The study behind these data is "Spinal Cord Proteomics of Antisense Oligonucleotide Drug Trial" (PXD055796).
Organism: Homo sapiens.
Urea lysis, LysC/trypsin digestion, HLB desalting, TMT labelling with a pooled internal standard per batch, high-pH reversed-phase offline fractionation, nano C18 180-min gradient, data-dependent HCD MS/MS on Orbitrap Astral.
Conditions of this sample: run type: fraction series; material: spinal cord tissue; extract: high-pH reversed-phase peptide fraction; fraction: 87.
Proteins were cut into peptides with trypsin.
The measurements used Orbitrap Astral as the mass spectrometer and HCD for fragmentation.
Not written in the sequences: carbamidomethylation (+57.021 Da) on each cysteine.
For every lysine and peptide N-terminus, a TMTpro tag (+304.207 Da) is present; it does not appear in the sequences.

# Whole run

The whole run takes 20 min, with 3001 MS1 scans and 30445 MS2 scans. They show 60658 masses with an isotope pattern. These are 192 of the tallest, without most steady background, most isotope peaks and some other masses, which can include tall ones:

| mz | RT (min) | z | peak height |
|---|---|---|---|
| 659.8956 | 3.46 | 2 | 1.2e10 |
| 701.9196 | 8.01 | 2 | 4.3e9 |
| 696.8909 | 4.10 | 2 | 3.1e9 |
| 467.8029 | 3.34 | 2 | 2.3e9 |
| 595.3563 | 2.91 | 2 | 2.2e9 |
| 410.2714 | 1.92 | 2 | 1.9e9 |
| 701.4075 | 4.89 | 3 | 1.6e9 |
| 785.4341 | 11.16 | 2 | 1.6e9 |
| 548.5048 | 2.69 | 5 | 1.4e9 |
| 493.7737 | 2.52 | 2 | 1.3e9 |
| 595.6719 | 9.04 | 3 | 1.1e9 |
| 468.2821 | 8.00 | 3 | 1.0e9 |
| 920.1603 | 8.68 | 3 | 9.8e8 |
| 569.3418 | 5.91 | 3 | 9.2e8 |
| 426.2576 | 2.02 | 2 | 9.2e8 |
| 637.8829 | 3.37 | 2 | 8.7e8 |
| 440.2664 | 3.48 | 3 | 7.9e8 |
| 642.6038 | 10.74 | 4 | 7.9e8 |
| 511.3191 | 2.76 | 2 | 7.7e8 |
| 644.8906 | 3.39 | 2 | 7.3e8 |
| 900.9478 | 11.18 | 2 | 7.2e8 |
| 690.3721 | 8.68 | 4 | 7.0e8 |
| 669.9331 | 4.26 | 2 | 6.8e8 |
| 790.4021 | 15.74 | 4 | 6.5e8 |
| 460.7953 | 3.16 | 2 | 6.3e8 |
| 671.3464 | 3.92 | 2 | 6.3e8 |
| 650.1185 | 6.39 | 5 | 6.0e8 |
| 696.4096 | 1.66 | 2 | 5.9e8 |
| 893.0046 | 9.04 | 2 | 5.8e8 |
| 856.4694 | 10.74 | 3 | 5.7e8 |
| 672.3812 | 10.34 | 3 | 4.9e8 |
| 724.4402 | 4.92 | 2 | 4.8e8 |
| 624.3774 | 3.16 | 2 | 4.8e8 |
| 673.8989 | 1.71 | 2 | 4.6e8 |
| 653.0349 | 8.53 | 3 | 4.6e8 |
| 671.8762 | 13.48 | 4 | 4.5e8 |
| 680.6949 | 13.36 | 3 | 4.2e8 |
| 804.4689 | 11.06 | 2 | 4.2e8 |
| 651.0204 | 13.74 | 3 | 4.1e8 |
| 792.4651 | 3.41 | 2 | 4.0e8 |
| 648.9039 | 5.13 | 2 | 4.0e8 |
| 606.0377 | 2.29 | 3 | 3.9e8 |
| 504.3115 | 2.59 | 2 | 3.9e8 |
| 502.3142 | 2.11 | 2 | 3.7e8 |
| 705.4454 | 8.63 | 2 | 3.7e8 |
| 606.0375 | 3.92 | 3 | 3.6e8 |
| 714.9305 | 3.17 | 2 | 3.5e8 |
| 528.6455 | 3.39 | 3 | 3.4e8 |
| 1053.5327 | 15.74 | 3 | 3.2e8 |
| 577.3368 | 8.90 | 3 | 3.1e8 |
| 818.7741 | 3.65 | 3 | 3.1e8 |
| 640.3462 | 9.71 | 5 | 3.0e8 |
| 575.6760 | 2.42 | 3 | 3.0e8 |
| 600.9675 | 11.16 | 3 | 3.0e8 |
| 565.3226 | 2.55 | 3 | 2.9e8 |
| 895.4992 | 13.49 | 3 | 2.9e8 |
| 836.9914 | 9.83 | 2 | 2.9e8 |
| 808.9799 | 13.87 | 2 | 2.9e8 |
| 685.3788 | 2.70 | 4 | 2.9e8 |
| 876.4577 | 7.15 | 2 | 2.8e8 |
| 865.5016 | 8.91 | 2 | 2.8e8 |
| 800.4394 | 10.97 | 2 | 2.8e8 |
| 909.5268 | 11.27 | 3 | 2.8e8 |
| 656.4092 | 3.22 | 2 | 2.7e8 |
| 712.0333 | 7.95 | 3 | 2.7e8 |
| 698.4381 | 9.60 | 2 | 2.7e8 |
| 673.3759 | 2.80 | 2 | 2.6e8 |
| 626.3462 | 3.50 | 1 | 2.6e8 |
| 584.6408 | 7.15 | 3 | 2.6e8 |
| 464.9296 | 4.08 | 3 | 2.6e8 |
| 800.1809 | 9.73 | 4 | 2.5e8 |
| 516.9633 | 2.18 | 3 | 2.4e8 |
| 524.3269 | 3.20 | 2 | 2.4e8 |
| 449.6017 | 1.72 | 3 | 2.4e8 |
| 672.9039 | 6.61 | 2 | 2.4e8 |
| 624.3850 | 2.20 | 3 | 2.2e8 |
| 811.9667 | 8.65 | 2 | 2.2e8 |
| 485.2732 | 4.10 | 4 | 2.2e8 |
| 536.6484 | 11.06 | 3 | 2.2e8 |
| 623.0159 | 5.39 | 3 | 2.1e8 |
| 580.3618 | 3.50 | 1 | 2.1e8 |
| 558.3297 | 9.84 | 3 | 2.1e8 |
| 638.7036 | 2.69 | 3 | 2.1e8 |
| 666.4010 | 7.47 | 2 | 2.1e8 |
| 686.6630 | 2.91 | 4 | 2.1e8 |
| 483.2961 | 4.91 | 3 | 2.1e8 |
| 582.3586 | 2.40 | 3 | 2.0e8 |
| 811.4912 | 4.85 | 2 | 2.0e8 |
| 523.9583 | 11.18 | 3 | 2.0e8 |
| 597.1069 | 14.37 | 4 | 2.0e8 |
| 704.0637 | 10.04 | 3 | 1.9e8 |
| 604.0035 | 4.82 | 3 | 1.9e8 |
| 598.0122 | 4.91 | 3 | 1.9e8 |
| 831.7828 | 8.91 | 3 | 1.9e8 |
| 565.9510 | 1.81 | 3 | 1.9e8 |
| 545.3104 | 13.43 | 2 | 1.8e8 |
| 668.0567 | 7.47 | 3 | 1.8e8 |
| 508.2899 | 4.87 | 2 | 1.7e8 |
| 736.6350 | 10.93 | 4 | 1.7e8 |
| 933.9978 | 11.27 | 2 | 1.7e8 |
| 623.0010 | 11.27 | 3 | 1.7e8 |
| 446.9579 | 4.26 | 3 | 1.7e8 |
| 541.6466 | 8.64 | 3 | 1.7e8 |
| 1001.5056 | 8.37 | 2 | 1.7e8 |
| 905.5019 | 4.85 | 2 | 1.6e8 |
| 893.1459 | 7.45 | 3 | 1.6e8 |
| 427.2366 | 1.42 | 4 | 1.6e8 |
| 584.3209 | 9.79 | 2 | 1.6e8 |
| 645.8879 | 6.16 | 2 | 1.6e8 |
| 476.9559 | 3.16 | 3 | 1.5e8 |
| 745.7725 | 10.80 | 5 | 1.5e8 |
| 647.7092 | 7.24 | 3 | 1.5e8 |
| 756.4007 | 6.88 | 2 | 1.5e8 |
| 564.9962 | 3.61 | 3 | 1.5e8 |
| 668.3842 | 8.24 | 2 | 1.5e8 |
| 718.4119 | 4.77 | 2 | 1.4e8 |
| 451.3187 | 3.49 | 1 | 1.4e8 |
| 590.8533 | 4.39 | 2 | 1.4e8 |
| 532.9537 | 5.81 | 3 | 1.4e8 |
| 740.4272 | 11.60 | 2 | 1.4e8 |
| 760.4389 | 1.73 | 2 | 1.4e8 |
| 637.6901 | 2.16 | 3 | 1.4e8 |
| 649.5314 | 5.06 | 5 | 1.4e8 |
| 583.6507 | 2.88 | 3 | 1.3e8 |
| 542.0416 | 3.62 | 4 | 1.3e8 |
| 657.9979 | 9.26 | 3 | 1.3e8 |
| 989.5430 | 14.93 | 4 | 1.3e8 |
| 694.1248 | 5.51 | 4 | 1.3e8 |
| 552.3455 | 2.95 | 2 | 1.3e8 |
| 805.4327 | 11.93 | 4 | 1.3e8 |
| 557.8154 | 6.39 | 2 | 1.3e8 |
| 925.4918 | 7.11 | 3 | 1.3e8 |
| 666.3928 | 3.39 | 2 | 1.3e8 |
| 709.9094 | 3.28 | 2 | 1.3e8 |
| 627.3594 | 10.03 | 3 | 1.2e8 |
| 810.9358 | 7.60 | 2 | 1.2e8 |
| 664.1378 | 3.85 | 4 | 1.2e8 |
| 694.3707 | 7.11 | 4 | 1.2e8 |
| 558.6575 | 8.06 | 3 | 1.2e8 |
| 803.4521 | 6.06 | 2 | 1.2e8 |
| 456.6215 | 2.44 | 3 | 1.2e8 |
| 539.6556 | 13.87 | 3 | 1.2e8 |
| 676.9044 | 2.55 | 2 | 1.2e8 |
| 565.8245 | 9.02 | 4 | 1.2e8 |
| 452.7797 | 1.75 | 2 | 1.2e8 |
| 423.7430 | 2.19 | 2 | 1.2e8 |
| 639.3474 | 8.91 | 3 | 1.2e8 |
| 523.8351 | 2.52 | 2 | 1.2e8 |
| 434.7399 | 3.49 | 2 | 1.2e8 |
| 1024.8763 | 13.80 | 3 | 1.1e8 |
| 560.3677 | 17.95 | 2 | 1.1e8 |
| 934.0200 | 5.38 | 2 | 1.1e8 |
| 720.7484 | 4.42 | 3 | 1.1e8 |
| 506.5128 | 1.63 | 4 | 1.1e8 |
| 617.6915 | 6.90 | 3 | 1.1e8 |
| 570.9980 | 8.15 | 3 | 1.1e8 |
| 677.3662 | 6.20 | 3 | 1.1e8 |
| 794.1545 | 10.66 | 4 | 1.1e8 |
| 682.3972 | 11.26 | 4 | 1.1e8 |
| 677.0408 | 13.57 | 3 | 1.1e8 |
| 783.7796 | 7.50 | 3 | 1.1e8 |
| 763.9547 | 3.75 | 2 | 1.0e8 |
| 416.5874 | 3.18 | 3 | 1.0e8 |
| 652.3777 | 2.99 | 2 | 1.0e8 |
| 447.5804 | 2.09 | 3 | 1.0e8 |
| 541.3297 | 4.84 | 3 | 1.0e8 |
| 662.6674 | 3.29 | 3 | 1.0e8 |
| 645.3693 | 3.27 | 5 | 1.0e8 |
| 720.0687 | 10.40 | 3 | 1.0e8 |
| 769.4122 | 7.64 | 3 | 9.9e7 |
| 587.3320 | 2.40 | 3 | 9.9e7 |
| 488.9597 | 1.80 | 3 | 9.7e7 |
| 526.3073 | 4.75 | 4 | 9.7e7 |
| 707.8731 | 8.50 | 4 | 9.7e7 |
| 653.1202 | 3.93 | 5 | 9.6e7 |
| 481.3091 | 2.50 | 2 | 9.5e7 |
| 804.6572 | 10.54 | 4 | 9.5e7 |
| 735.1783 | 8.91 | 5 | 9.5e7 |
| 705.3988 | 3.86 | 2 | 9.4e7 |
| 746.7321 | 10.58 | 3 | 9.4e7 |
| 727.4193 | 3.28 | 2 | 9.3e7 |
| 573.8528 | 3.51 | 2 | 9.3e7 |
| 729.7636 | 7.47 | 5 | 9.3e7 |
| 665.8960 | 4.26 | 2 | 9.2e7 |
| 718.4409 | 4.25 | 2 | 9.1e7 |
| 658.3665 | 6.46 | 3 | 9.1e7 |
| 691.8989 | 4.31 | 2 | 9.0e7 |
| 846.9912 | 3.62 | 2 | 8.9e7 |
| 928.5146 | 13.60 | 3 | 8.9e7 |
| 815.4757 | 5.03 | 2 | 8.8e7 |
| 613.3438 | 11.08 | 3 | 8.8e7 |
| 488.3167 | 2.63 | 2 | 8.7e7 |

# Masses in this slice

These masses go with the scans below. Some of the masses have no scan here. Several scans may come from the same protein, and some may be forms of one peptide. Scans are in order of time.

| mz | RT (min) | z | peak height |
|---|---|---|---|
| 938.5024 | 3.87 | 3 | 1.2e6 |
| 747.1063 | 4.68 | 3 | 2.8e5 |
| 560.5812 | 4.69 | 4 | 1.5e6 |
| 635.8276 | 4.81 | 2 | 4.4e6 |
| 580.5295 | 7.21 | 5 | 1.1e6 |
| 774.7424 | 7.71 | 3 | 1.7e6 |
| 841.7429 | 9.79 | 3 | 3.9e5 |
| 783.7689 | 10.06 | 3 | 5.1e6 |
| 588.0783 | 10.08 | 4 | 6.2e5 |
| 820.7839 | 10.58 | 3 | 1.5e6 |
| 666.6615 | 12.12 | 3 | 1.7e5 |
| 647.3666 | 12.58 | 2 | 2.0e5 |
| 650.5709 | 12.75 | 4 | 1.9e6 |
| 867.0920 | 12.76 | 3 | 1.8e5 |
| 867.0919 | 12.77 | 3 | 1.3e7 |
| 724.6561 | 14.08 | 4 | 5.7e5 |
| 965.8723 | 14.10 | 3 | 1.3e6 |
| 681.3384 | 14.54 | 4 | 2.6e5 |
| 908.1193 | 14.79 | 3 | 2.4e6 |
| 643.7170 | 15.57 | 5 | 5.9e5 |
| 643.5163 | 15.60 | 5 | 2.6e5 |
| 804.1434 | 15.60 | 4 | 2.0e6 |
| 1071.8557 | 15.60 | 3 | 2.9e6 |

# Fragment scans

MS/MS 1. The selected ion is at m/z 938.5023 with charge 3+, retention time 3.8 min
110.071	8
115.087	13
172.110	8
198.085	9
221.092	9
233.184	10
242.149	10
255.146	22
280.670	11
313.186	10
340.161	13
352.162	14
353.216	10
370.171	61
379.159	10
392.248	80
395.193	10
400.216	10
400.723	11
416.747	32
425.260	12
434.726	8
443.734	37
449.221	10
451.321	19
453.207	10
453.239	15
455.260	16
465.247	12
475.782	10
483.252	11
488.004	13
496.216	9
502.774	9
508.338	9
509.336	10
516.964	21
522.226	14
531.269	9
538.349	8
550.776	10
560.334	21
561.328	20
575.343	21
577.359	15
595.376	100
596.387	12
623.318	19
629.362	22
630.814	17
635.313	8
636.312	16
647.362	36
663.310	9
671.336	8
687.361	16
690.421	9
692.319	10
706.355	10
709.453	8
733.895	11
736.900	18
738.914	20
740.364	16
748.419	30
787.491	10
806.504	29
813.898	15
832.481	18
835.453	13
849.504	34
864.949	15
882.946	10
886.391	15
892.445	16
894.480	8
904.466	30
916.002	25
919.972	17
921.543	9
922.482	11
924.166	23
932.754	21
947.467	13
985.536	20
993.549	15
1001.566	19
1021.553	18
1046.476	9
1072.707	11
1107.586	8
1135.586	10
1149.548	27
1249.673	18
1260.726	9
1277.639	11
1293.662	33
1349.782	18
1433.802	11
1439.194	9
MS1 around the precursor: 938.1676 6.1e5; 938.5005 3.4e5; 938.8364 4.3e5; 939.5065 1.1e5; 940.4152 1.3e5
Candidate: SPASTSSVNGTPGSQ[Deamidated]LSTPRSGK with an M+1 precursor
Match probability: 0.45
Competing matches: SPASTSSVN[Deamidated]GTPGSQLSTPRSGK with an M+1 precursor, probability 0.40
Ions assigned under the best match:
internal-NGTP 370.171
b1 392.248
y1 451.321
y2 508.338
b3 560.334
y8 2+ 575.343
y3-H2O 577.359
y3 595.376
b4-H2O 629.362
b4 647.362
b5 748.419
b6 835.453
b7-H2O 904.466
b7 922.482
a8 993.549
b8 1021.553
b9 1135.586
y9-H2O 1260.726
b11 1293.662

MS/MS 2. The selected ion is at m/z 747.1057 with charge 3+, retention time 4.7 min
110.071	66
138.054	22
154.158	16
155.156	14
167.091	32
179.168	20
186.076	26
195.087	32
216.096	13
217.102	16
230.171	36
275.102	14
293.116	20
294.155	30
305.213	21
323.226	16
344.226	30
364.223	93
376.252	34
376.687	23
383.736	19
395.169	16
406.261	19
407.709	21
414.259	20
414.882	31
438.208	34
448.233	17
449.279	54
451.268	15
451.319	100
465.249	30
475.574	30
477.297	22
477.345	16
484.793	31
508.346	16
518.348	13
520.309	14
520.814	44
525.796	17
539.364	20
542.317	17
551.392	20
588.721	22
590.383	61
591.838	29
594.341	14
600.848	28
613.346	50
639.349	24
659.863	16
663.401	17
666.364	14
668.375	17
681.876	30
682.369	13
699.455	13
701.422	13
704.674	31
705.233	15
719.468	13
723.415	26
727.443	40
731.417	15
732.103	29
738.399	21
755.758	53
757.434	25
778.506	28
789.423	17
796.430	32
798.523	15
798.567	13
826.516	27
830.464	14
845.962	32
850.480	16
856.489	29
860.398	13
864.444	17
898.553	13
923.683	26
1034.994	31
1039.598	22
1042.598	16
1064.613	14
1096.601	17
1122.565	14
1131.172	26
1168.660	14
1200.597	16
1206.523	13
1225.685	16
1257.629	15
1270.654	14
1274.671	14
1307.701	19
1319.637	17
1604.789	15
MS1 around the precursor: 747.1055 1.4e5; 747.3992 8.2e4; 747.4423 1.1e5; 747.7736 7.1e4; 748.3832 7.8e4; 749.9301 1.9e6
Candidate: TALHVAAAEGHVEVVK
Match probability: 0.99
Ions assigned:
imm. H 110.071
internal-GHV 294.155
whole tag 305.213
b4 2+ 364.223
internal-AEGH 395.169
b1 406.261
b6 2+ 449.279
y1 451.319
b2 477.297
b7 2+ 484.793
b8 2+ 520.309
b3 590.383
y8-H2O 2+ 591.838
y8 2+ 600.848
b10 2+ 613.346
b11 2+ 681.876
b4 727.443
b12 2+ 731.417
y4 778.506
b5 826.516
b9 1168.660
b10 1225.685

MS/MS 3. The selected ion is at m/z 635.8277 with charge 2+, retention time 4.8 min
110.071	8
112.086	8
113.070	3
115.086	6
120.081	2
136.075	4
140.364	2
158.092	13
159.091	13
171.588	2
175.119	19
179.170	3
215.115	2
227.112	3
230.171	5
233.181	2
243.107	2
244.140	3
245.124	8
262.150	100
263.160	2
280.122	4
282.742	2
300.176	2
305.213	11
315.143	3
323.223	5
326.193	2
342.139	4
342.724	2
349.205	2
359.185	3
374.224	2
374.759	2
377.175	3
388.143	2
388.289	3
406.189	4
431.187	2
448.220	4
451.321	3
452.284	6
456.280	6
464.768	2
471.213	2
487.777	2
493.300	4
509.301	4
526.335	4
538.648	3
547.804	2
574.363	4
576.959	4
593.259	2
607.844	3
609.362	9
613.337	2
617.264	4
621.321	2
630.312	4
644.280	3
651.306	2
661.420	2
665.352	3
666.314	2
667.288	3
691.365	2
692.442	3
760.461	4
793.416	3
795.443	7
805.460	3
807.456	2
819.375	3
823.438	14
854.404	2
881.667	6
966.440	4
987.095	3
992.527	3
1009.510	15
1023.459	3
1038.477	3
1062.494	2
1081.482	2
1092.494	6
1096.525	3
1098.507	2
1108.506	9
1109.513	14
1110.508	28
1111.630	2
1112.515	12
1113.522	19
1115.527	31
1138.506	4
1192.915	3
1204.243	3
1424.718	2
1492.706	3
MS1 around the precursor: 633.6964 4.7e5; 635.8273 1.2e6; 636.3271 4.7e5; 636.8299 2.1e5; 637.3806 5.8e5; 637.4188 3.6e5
Candidate: FGQWADSR
Match probability: 0.99
Ions assigned:
imm. R-NH3 112.086
imm. F 120.081
y1-NH3 158.092
imm. W 159.091
y1 175.119
y2-H2O 244.140
y2-NH3 245.124
y2 262.150
whole tag 305.213
y3 377.175
y4-NH3 431.187
y4 448.220
b1 452.284
b2 509.301
a3 609.362
y5-NH3 617.264
a4 795.443
y7 819.375
b4 823.438
b6 1009.510
b7 1096.525

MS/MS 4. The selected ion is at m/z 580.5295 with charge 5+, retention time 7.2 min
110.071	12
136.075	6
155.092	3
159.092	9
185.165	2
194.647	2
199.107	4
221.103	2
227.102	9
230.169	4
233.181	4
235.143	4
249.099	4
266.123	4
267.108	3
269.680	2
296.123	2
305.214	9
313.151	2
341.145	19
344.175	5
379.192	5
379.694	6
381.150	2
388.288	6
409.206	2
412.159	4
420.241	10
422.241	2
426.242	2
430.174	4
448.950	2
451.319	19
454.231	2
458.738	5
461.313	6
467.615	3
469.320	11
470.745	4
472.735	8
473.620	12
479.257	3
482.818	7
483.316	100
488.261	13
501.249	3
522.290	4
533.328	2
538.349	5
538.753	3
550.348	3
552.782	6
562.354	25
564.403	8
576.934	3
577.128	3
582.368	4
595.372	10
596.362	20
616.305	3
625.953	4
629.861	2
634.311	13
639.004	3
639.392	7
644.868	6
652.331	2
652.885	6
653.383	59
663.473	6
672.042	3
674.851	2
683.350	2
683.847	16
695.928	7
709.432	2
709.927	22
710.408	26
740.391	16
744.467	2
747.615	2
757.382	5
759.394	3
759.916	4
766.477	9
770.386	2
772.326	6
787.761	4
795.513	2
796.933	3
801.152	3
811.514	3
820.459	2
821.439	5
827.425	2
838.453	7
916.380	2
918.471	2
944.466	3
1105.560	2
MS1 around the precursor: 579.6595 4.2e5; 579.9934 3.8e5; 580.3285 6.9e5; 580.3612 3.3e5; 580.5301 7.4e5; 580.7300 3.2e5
Candidate: DIKPENLLVYEHQDGSK with an M+1 precursor
Match probability: 0.99
Ions assigned:
imm. H 110.071
imm. Y 136.075
internal-PE-CO 199.107
internal-PE 227.102
internal-EH-H2O 249.099
internal-HQ 266.123
internal-EH 267.108
y2 2+ 269.680
whole tag 305.214
internal-PEN 341.145
internal-HQD 381.150
internal-YEH-H2O 412.159
b1 420.241
internal-YEH 430.174
y1 451.319
internal-PENL 454.231
y6-H2O 2+ 479.257
b3 2+ 483.316
y6 2+ 488.261
b2 533.328
y2 538.349
y7 2+ 552.782
y3 595.372
b5 2+ 596.362
y8 2+ 634.311
b6-NH3 2+ 644.868
b6 2+ 653.383
y9 2+ 683.847
b7 2+ 709.927
y10 2+ 740.391
b8 2+ 766.477
y11 2+ 796.933
y5-NH3 821.439
y5 838.453
y13 2+ 918.471

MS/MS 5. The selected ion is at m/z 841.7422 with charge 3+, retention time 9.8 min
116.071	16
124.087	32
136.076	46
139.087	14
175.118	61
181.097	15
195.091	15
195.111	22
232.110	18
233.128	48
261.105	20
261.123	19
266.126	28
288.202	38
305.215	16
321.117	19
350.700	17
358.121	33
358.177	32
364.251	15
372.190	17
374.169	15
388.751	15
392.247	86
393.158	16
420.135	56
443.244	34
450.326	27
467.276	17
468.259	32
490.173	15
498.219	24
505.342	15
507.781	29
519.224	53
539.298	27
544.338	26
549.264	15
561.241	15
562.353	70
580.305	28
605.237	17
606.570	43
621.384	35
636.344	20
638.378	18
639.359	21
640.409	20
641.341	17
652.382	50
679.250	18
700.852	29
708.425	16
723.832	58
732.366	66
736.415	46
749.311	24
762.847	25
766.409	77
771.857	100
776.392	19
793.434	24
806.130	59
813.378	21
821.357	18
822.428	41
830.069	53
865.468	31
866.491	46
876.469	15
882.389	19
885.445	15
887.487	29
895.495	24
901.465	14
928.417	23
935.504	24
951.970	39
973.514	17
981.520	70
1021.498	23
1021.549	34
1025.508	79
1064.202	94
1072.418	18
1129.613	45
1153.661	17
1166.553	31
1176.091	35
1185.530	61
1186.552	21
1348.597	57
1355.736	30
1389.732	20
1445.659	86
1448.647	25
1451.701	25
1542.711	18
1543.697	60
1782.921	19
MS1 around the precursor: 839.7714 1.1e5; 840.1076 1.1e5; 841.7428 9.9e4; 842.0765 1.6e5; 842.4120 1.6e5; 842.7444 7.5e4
Candidate: SIGSSGTSPPYCCVDLYSLR
Match probability: 0.99
Ions assigned:
imm. Y 136.076
y1 175.118
y2 288.202
whole tag 305.215
internal-PPY 358.177
a1 364.251
b1 392.247
internal-CCV 420.135
b3-H2O 544.338
b3 562.353
a5 708.425
b5 736.415
y12-H2O 2+ 762.847
y6 766.409
y12 2+ 771.857
b6 793.434
y7 865.468
b7-H2O 876.469
b8 981.520
y8 1025.508
y9 1185.530
y10 1348.597
y11 1445.659
y12 1542.711

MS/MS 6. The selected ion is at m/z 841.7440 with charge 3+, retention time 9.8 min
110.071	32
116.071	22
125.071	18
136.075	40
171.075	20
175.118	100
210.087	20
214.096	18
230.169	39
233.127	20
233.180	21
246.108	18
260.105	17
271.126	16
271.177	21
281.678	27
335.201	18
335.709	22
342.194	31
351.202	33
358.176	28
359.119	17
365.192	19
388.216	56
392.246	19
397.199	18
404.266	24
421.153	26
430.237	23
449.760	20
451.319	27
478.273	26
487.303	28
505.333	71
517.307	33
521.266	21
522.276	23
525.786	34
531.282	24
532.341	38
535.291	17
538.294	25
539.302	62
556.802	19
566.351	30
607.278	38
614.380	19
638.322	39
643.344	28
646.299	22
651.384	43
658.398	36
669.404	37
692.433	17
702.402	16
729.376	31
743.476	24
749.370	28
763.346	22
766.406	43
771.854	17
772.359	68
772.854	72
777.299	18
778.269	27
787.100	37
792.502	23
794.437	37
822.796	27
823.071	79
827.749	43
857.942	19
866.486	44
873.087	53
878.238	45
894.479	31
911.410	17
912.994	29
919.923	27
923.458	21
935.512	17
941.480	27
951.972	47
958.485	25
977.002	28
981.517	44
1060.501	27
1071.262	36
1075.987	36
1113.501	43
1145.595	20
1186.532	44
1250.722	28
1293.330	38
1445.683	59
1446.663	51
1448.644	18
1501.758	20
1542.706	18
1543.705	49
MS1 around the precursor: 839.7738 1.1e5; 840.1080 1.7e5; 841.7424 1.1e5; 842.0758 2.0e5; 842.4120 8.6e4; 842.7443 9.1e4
The same precursor as scan 5 and at about the same time. Recurring here: scan 5's b1, b8, y1, y6, y11, y12 and y12 2+.
Candidate: SIGSSGTSPPYCCVDLYSLR
Match probability: 0.90
Ions assigned:
imm. Y 136.075
y1 175.118
y2-NH3 271.177
b1 392.246
b2 505.333
y4-NH3 521.266
y4 538.294
y5 651.384
y6-NH3 749.370
y12-NH3 2+ 763.346
y6 766.406
y12 2+ 771.854
a7 866.486
b7 894.479
b8 981.517
y11 1445.683
y12 1542.706

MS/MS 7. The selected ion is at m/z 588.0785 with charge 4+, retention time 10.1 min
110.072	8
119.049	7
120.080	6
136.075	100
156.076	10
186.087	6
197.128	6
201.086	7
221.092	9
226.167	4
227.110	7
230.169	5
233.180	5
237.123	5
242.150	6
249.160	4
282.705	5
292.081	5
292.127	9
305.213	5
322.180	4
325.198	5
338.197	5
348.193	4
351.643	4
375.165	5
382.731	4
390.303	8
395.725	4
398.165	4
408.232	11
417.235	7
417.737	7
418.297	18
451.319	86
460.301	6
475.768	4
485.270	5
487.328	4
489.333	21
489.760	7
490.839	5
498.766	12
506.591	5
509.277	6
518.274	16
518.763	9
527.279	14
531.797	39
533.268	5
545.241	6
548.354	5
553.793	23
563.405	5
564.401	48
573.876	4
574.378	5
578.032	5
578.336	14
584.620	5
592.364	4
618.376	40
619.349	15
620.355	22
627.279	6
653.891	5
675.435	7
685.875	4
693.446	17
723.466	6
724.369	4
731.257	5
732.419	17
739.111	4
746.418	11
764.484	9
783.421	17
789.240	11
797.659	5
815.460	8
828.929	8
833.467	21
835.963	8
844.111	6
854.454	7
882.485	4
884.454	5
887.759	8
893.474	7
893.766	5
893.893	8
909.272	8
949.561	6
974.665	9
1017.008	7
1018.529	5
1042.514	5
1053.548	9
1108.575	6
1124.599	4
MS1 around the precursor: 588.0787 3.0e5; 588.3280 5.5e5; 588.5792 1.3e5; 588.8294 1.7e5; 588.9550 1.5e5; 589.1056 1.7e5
Candidate: IAENTYGAIYANAELK
Match probability: 0.99
Ions assigned:
imm. Y 136.075
internal-AN 186.087
internal-AE 201.086
internal-YG 221.092
internal-GAI 242.150
y2 2+ 282.705
internal-YGA 292.127
whole tag 305.213
internal-AIY 348.193
a1 390.303
b1 418.297
y1 451.319
b2 489.333
y2 564.401
b3 618.376
y3-H2O 675.435
y3 693.446
b4 732.419
y4 764.484
b5-H2O 815.460
b5 833.467
y6 949.561
b7 1053.548
b8 1124.599

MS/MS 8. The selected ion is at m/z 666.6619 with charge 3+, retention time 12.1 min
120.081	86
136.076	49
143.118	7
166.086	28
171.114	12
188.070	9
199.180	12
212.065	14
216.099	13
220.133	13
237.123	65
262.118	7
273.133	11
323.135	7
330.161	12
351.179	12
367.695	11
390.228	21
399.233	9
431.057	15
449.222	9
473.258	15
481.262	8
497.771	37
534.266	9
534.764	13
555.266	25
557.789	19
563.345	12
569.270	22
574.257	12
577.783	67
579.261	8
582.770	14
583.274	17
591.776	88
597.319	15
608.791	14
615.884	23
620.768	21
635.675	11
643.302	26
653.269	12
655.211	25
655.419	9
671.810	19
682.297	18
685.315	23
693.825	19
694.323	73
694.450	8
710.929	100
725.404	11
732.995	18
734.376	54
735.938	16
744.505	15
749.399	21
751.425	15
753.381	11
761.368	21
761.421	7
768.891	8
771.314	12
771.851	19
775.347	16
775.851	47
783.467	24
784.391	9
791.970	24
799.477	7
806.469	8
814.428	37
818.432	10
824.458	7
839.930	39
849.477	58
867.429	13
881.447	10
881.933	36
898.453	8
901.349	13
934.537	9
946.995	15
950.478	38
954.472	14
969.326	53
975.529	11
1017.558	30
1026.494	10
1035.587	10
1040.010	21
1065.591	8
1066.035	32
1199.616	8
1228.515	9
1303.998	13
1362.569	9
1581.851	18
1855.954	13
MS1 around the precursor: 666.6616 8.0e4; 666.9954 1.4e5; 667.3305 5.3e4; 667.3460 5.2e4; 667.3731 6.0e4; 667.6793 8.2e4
Candidate: EYHYGNNFGYIVAF
Match probability: 0.99
Ions assigned:
imm. F 120.081
imm. Y 136.076
y1 166.086
y2 237.123
b3 2+ 367.695
b4 2+ 449.222
b6 2+ 534.764
b7-H2O 2+ 582.770
b7-NH3 2+ 583.274
b7 2+ 591.776
b2 597.319
b9-NH3 2+ 685.315
b9 2+ 693.825
b3 734.376
b10 2+ 775.347
b12 2+ 881.447
b5 954.472

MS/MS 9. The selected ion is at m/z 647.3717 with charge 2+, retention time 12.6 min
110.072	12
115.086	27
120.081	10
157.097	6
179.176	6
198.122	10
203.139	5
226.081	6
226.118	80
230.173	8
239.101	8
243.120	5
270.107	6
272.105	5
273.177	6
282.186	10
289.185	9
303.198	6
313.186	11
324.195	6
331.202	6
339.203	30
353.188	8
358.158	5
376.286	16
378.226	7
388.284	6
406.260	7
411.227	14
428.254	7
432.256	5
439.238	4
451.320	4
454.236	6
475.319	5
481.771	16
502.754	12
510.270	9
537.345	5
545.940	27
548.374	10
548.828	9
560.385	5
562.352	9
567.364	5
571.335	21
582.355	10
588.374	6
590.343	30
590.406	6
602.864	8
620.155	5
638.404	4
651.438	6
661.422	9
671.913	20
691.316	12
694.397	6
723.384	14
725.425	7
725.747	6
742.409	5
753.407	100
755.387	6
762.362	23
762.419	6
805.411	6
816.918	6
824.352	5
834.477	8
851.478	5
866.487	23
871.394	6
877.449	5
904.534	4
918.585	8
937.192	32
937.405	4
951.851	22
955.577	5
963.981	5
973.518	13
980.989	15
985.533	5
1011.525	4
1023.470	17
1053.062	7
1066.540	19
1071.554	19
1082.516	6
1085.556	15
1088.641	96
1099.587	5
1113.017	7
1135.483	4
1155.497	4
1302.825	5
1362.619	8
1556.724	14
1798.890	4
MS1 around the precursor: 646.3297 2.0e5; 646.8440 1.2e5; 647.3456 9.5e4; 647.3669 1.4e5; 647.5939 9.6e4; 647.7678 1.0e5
Candidate: VADYIPQLA
Match probability: 0.99
Ions assigned:
y2 203.139
y3-H2O 313.186
y3 331.202
a1 376.286
y4-NH3 411.227
y4 428.254
b2 475.319
a3 562.352
b3 590.343
b4 753.407
b5 866.487

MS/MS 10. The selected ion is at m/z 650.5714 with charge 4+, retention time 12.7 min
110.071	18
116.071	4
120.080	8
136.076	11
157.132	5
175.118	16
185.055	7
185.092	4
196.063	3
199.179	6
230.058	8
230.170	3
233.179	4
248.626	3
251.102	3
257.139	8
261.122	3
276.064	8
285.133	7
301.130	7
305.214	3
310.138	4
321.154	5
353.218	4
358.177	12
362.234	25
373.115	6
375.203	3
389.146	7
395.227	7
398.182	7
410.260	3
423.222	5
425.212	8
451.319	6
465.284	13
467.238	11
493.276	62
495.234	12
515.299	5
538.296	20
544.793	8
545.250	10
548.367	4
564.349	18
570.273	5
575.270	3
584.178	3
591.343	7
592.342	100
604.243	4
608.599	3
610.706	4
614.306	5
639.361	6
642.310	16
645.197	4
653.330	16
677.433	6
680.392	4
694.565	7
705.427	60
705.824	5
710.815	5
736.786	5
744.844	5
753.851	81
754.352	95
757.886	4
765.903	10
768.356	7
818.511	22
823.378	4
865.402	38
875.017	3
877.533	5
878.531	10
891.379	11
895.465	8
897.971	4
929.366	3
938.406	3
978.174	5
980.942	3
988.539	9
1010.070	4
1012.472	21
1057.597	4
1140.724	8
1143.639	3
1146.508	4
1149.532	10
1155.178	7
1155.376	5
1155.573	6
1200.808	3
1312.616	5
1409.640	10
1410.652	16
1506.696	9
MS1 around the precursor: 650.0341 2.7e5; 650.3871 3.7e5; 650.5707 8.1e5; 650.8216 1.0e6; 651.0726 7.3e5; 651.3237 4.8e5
Candidate: GMVLLCDPPYHFPDDLSYR
Match probability: 0.99
Ions assigned:
imm. H 110.071
imm. F 120.080
imm. Y 136.076
y1 175.118
internal-SY 251.102
internal-HF-CO 257.139
internal-PY 261.122
internal-CD 276.064
internal-HF 285.133
internal-YH 301.130
whole tag 305.214
internal-DPP 310.138
y2-NH3 321.154
internal-PPY 358.177
b1 362.234
internal-CDP 373.115
internal-LCD 389.146
internal-PYH 398.182
y3 425.212
a2 465.284
b2 493.276
internal-PPYH 495.234
y4 538.296
internal-PYHF 545.250
a3 564.349
y9 2+ 575.270
b3 592.342
y5 653.330
a4 677.433
b4 705.427
y12-H2O 2+ 744.844
y12 2+ 753.851
y12 2+ M+1 754.352
y6 768.356
b5 818.511
y7 865.402
y14 2+ 891.379
y8 1012.472
y9 1149.532
y11 1409.640
y11 M+1 1410.652
y12 1506.696

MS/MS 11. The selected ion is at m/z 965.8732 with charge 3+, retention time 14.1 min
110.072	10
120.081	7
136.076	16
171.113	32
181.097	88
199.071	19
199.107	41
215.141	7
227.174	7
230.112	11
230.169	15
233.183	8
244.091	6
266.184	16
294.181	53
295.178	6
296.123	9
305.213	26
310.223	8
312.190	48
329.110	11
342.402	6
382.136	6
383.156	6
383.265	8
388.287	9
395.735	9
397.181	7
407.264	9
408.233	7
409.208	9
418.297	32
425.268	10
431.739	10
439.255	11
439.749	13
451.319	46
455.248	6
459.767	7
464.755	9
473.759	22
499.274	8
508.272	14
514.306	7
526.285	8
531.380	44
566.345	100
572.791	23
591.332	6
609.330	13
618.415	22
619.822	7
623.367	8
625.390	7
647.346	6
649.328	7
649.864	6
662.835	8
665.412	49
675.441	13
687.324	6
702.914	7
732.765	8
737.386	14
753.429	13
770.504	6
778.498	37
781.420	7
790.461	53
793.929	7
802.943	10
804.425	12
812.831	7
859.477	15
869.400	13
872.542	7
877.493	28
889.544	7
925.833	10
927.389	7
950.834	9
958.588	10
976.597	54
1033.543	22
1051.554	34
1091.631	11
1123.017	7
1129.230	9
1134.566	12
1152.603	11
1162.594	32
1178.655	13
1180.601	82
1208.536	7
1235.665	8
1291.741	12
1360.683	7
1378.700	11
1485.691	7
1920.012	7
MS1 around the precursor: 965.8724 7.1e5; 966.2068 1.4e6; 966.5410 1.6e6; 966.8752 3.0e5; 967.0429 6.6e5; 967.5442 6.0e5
Candidate: LISGDSSSEPTLLLSDPTLVDK
Match probability: 0.99
Ions assigned:
internal-PT-CO 171.113
internal-PT-H2O 181.097
internal-PT 199.107
internal-LL 227.174
internal-PTL-H2O 294.181
whole tag 305.213
internal-PTL 312.190
b1 418.297
y1 451.319
internal-PTLVD 526.285
b2 531.380
y2 566.345
b3 618.415
internal-PTLLLS 625.390
y3 665.412
b4 675.441
y10 2+ 702.914
y4 778.498
b5 790.461
b6-H2O 859.477
b6 877.493
y6-H2O 958.588
y6 976.597
b8-H2O 1033.543
b8 1051.554
y7 1091.631
a9 1152.603
b9-H2O 1162.594
y8 1178.655
b9 1180.601
y9 1291.741
b11-H2O 1360.683
b11 1378.700
b16 1920.012

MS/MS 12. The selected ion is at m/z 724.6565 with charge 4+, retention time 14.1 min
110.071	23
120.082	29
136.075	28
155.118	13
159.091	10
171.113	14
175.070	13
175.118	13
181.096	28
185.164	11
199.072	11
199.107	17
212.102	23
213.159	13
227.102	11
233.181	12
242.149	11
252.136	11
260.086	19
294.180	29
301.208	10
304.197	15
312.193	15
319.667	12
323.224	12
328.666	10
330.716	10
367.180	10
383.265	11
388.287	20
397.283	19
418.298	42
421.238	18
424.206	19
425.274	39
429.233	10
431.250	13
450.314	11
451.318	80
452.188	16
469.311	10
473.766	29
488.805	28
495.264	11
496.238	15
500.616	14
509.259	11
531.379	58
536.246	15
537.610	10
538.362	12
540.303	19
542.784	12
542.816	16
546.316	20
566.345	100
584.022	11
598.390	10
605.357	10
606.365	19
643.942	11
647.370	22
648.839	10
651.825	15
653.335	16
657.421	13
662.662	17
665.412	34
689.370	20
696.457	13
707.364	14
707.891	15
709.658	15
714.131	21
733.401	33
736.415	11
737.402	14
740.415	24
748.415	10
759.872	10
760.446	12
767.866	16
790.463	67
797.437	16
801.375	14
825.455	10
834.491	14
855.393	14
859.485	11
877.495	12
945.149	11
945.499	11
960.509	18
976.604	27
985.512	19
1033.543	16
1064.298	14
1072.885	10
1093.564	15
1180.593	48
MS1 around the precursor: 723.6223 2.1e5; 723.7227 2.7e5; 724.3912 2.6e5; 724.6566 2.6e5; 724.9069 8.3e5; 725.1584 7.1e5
Same neutral mass as scan 11, at another charge and at about the same time. Shared peaks include scan 11's b2, b5, b6, b9, y1, y2, y3 and y6.
Candidate: LISGDSSSEPTLLLSDPTLVDK
Match probability: 0.90
Ions assigned:
internal-SGD 260.086
internal-PTL-H2O 294.180
internal-PTL 312.193
b1 418.298
internal-PTLL 425.274
internal-LLSD 429.233
y1 451.318
y6 2+ 488.805
b2 531.379
internal-PTLLL 538.362
y7 2+ 546.316
y2 566.345
b4-H2O 657.421
y3 665.412
b5 790.463
b6-H2O 859.485
b6 877.495
y6 976.604
b8-H2O 1033.543
b9 1180.593

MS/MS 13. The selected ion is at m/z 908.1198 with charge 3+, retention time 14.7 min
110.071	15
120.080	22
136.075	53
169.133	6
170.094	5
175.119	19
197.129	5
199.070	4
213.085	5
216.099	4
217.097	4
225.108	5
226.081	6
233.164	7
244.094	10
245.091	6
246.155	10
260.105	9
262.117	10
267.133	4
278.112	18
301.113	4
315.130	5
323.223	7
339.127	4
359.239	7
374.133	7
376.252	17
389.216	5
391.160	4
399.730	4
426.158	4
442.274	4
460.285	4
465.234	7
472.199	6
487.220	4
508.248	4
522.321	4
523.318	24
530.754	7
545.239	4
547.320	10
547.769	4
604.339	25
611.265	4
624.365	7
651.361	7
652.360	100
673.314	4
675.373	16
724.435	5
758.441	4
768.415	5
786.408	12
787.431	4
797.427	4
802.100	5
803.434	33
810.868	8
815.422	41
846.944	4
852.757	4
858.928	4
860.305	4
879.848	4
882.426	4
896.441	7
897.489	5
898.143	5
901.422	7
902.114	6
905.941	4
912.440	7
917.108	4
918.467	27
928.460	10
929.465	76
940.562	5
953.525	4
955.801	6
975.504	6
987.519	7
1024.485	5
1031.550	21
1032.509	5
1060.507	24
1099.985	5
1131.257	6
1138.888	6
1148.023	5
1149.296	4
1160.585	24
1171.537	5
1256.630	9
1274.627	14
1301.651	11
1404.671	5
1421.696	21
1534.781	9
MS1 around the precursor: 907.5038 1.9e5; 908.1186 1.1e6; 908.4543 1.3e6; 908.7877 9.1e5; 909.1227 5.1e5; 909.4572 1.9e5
Candidate: AFEYNMQIFNELDQAGSTLAR
Match probability: 0.99
Ions assigned:
imm. F 120.080
imm. Y 136.075
y1 175.119
internal-AGS 216.099
y2 246.155
internal-MQ 260.105
internal-FN 262.117
internal-YN 278.112
internal-DQA 315.130
y3 359.239
b1 376.252
internal-QIF 389.216
internal-FNE 391.160
y4-H2O 442.274
y4 460.285
internal-NELD 472.199
b2 523.318
y5 547.320
y6 604.339
a3 624.365
b3 652.360
y7 675.373
y8-NH3 786.408
a4 787.431
y8 803.434
b4 815.422
precursor-H2O 3+ 902.114
b5-NH3 912.440
y9 918.467
b5 929.465
y10 1031.550
a6 1032.509
b6 1060.507
y11 1160.585
b7-NH3 1171.537
y12-H2O 1256.630
y12 1274.627
b8 1301.651
y13-NH3 1404.671
y13 1421.696
y14 1534.781

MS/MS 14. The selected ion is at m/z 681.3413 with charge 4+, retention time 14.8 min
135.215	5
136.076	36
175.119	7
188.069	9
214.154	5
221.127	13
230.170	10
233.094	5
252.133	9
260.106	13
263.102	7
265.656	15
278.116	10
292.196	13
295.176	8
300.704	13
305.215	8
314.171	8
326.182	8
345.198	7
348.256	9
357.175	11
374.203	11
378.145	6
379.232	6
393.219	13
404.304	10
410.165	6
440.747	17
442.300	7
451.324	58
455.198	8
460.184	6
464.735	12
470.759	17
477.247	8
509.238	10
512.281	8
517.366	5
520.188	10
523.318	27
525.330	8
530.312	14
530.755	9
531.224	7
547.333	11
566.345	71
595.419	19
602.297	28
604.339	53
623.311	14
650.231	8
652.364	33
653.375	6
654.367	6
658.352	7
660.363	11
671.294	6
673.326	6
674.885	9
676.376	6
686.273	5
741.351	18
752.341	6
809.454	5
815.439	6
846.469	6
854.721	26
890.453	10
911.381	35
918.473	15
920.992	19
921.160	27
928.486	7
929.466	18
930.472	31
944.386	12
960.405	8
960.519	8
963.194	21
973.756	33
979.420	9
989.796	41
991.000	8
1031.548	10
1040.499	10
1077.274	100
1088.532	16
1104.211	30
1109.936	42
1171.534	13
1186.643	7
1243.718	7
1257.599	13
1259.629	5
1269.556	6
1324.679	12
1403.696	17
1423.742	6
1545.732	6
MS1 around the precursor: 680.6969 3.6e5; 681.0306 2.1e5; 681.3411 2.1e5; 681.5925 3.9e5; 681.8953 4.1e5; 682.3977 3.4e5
Same neutral mass as scan 13, in a different charge state and at about the same time. Recurring here: scan 13's b2, b3, b5, y1, y6, y9 and y10.
Candidate: AFEYNMQIFNELDQAGSTLAR
Match probability: 0.90
Ions assigned:
imm. Y 136.076
y1 175.119
whole tag 305.215
a1 348.256
y8-H2O 2+ 393.219
b2 523.318
y6 604.339
b3 652.364
y7-NH3 658.352
y9 918.473
b5 929.466
y10 1031.548
b7-NH3 1171.534
y12-NH3 1257.599
y13-H2O 1403.696
b10-NH3 1545.732

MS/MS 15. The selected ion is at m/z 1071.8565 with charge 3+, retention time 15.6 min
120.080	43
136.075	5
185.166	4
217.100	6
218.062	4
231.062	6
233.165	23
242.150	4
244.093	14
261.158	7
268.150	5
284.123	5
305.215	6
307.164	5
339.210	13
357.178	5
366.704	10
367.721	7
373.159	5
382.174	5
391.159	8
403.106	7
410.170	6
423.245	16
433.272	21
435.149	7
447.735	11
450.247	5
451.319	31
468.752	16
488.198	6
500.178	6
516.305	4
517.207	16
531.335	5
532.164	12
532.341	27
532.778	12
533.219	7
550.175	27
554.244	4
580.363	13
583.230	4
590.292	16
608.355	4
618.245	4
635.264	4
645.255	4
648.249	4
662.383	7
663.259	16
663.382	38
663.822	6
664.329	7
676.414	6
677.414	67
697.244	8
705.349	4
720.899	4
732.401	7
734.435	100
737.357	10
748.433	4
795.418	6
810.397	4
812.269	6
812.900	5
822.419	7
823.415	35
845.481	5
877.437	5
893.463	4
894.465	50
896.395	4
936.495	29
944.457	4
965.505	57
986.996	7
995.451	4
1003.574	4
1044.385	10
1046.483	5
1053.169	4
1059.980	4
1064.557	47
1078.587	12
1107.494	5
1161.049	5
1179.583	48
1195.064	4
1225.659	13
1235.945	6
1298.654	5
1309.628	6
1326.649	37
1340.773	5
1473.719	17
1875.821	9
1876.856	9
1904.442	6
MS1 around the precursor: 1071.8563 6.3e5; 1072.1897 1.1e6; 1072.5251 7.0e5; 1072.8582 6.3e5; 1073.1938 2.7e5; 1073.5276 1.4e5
Candidate: QVMCLQDFFGDDDIFIACGPEK
Match probability: 0.99
Ions assigned:
imm. F 120.080
internal-DD 231.062
internal-IF-CO 233.165
internal-LQ 242.150
internal-QD 244.093
internal-IF 261.158
internal-GPE 284.123
whole tag 305.215
y3 2+ 339.210
internal-LQD 357.178
y4 2+ 367.721
internal-QDF 391.159
internal-GDDD 403.106
internal-DFF 410.170
b1 433.272
internal-FGDD 435.149
y5 2+ 447.735
y1 451.319
internal-CLQD 517.207
b2 532.341
internal-MCLQ 533.219
y2 580.363
b3 663.382
y3 677.414
y4 734.435
a4 795.418
b4 823.415
y5-NH3 877.437
y5 894.465
b5 936.495
y14 2+ 944.457
y6 965.505
b6 1064.557
y7 1078.587
b7 1179.583
y8 1225.659
a8 1298.654
b8-NH3 1309.628
b8 1326.649
b9 1473.719
b13 1875.821

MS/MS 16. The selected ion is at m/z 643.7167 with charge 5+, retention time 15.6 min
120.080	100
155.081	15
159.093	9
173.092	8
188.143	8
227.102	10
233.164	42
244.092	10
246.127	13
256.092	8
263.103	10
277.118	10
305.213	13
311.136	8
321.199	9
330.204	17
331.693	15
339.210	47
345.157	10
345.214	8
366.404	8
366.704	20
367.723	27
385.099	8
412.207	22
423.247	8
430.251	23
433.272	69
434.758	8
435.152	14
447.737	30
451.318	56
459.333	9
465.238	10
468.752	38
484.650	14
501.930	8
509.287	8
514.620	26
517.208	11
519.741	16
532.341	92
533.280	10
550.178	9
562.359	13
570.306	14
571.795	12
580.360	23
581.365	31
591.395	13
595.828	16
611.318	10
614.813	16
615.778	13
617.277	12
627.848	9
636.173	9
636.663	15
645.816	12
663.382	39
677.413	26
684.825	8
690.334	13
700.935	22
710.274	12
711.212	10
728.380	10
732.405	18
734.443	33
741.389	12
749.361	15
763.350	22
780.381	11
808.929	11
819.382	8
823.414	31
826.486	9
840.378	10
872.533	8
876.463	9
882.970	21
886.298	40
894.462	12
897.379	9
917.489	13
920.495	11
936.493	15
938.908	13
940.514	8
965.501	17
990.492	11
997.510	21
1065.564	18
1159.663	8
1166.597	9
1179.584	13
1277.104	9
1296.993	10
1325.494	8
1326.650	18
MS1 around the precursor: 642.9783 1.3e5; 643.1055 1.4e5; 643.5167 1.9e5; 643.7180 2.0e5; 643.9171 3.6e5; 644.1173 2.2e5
Candidate: QVMCLQDFFGDDDIFIACGPEK with an M+1 precursor
Match probability: 0.99
Ions assigned:
imm. F 120.080
whole tag 305.213
y3-H2O 2+ 330.204
y3 2+ 339.210
internal-IAC 345.157
y4 2+ 367.723
b1 433.272
internal-FGDD 435.152
y5 2+ 447.737
y1 451.318
internal-CLQD 517.208
b2 532.341
y2-H2O 562.359
y2 580.360
y2 M+1 581.365
b3 663.382
y3 677.413
y4 734.443
b4 823.414
y5-H2O 876.463
y5 894.462
b5 936.493
y6 965.501
b7 1179.584
b8 1326.650

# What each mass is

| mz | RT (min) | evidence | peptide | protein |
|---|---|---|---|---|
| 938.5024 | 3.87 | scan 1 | SPASTSSVNGTPGSQ[Deamidated]LSTPRSGK with an M+1 precursor (uncertain) | DCLK1 |
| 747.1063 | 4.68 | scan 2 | TALHVAAAEGHVEVVK | GLS |
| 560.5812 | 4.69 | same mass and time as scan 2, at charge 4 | TALHVAAAEGHVEVVK | GLS |
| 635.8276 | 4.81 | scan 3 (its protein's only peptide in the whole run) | FGQWADSR | HOMER1 (or a close relative) (rests on one peptide) |
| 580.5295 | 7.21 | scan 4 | DIKPENLLVYEHQDGSK with an M+1 precursor | DCLK1 |
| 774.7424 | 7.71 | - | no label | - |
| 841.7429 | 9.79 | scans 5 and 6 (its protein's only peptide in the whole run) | SIGSSGTSPPYCCVDLYSLR | BCAS3 (rests on one peptide) |
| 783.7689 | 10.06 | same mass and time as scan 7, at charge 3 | IAENTYGAIYANAELK | CNTN1 |
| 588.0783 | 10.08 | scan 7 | IAENTYGAIYANAELK | CNTN1 |
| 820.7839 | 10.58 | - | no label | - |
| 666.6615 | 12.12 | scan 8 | EYHYGNNFGYIVAF | CNTN1 |
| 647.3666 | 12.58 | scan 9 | VADYIPQLA | GLS |
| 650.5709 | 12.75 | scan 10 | GMVLLCDPPYHFPDDLSYR | CNTN1 |
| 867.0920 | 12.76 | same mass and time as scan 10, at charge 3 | GMVLLCDPPYHFPDDLSYR | CNTN1 |
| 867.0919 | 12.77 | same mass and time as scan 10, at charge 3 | GMVLLCDPPYHFPDDLSYR | CNTN1 |
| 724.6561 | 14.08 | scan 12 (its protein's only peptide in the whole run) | LISGDSSSEPTLLLSDPTLVDK | COL28A1 (rests on one peptide) |
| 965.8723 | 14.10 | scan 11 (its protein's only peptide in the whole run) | LISGDSSSEPTLLLSDPTLVDK | COL28A1 (rests on one peptide) |
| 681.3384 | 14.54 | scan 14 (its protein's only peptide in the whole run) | AFEYNMQIFNELDQAGSTLAR | HMOX2 (rests on one peptide) |
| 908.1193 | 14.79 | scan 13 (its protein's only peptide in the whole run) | AFEYNMQIFNELDQAGSTLAR | HMOX2 (rests on one peptide) |
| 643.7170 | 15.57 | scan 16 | QVMCLQDFFGDDDIFIACGPEK with an M+1 precursor | DCLK1 |
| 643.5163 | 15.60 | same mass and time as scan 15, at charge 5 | QVMCLQDFFGDDDIFIACGPEK | DCLK1 |
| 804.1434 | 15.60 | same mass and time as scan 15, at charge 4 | QVMCLQDFFGDDDIFIACGPEK | DCLK1 |
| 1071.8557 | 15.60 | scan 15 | QVMCLQDFFGDDDIFIACGPEK | DCLK1 |

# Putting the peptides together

- Scans 1, 4, 15 and 16: 3 peptides of Serine/threonine-protein kinase DCLK1 (DCLK1, O15075). These scans cover residues 241-262, 307-329 and 511-527 of its 740 residues.
- Scans 2 and 9: 2 peptides of Glutaminase kidney isoform, mitochondrial (GLS, O94925). These scans cover residues 246-254 and 588-603 of its 669 residues.
- Scans 7, 8 and 10: 3 peptides of Contactin-1 (CNTN1, Q12860). These scans cover residues 153-171, 392-407 and 733-746 of its 1018 residues.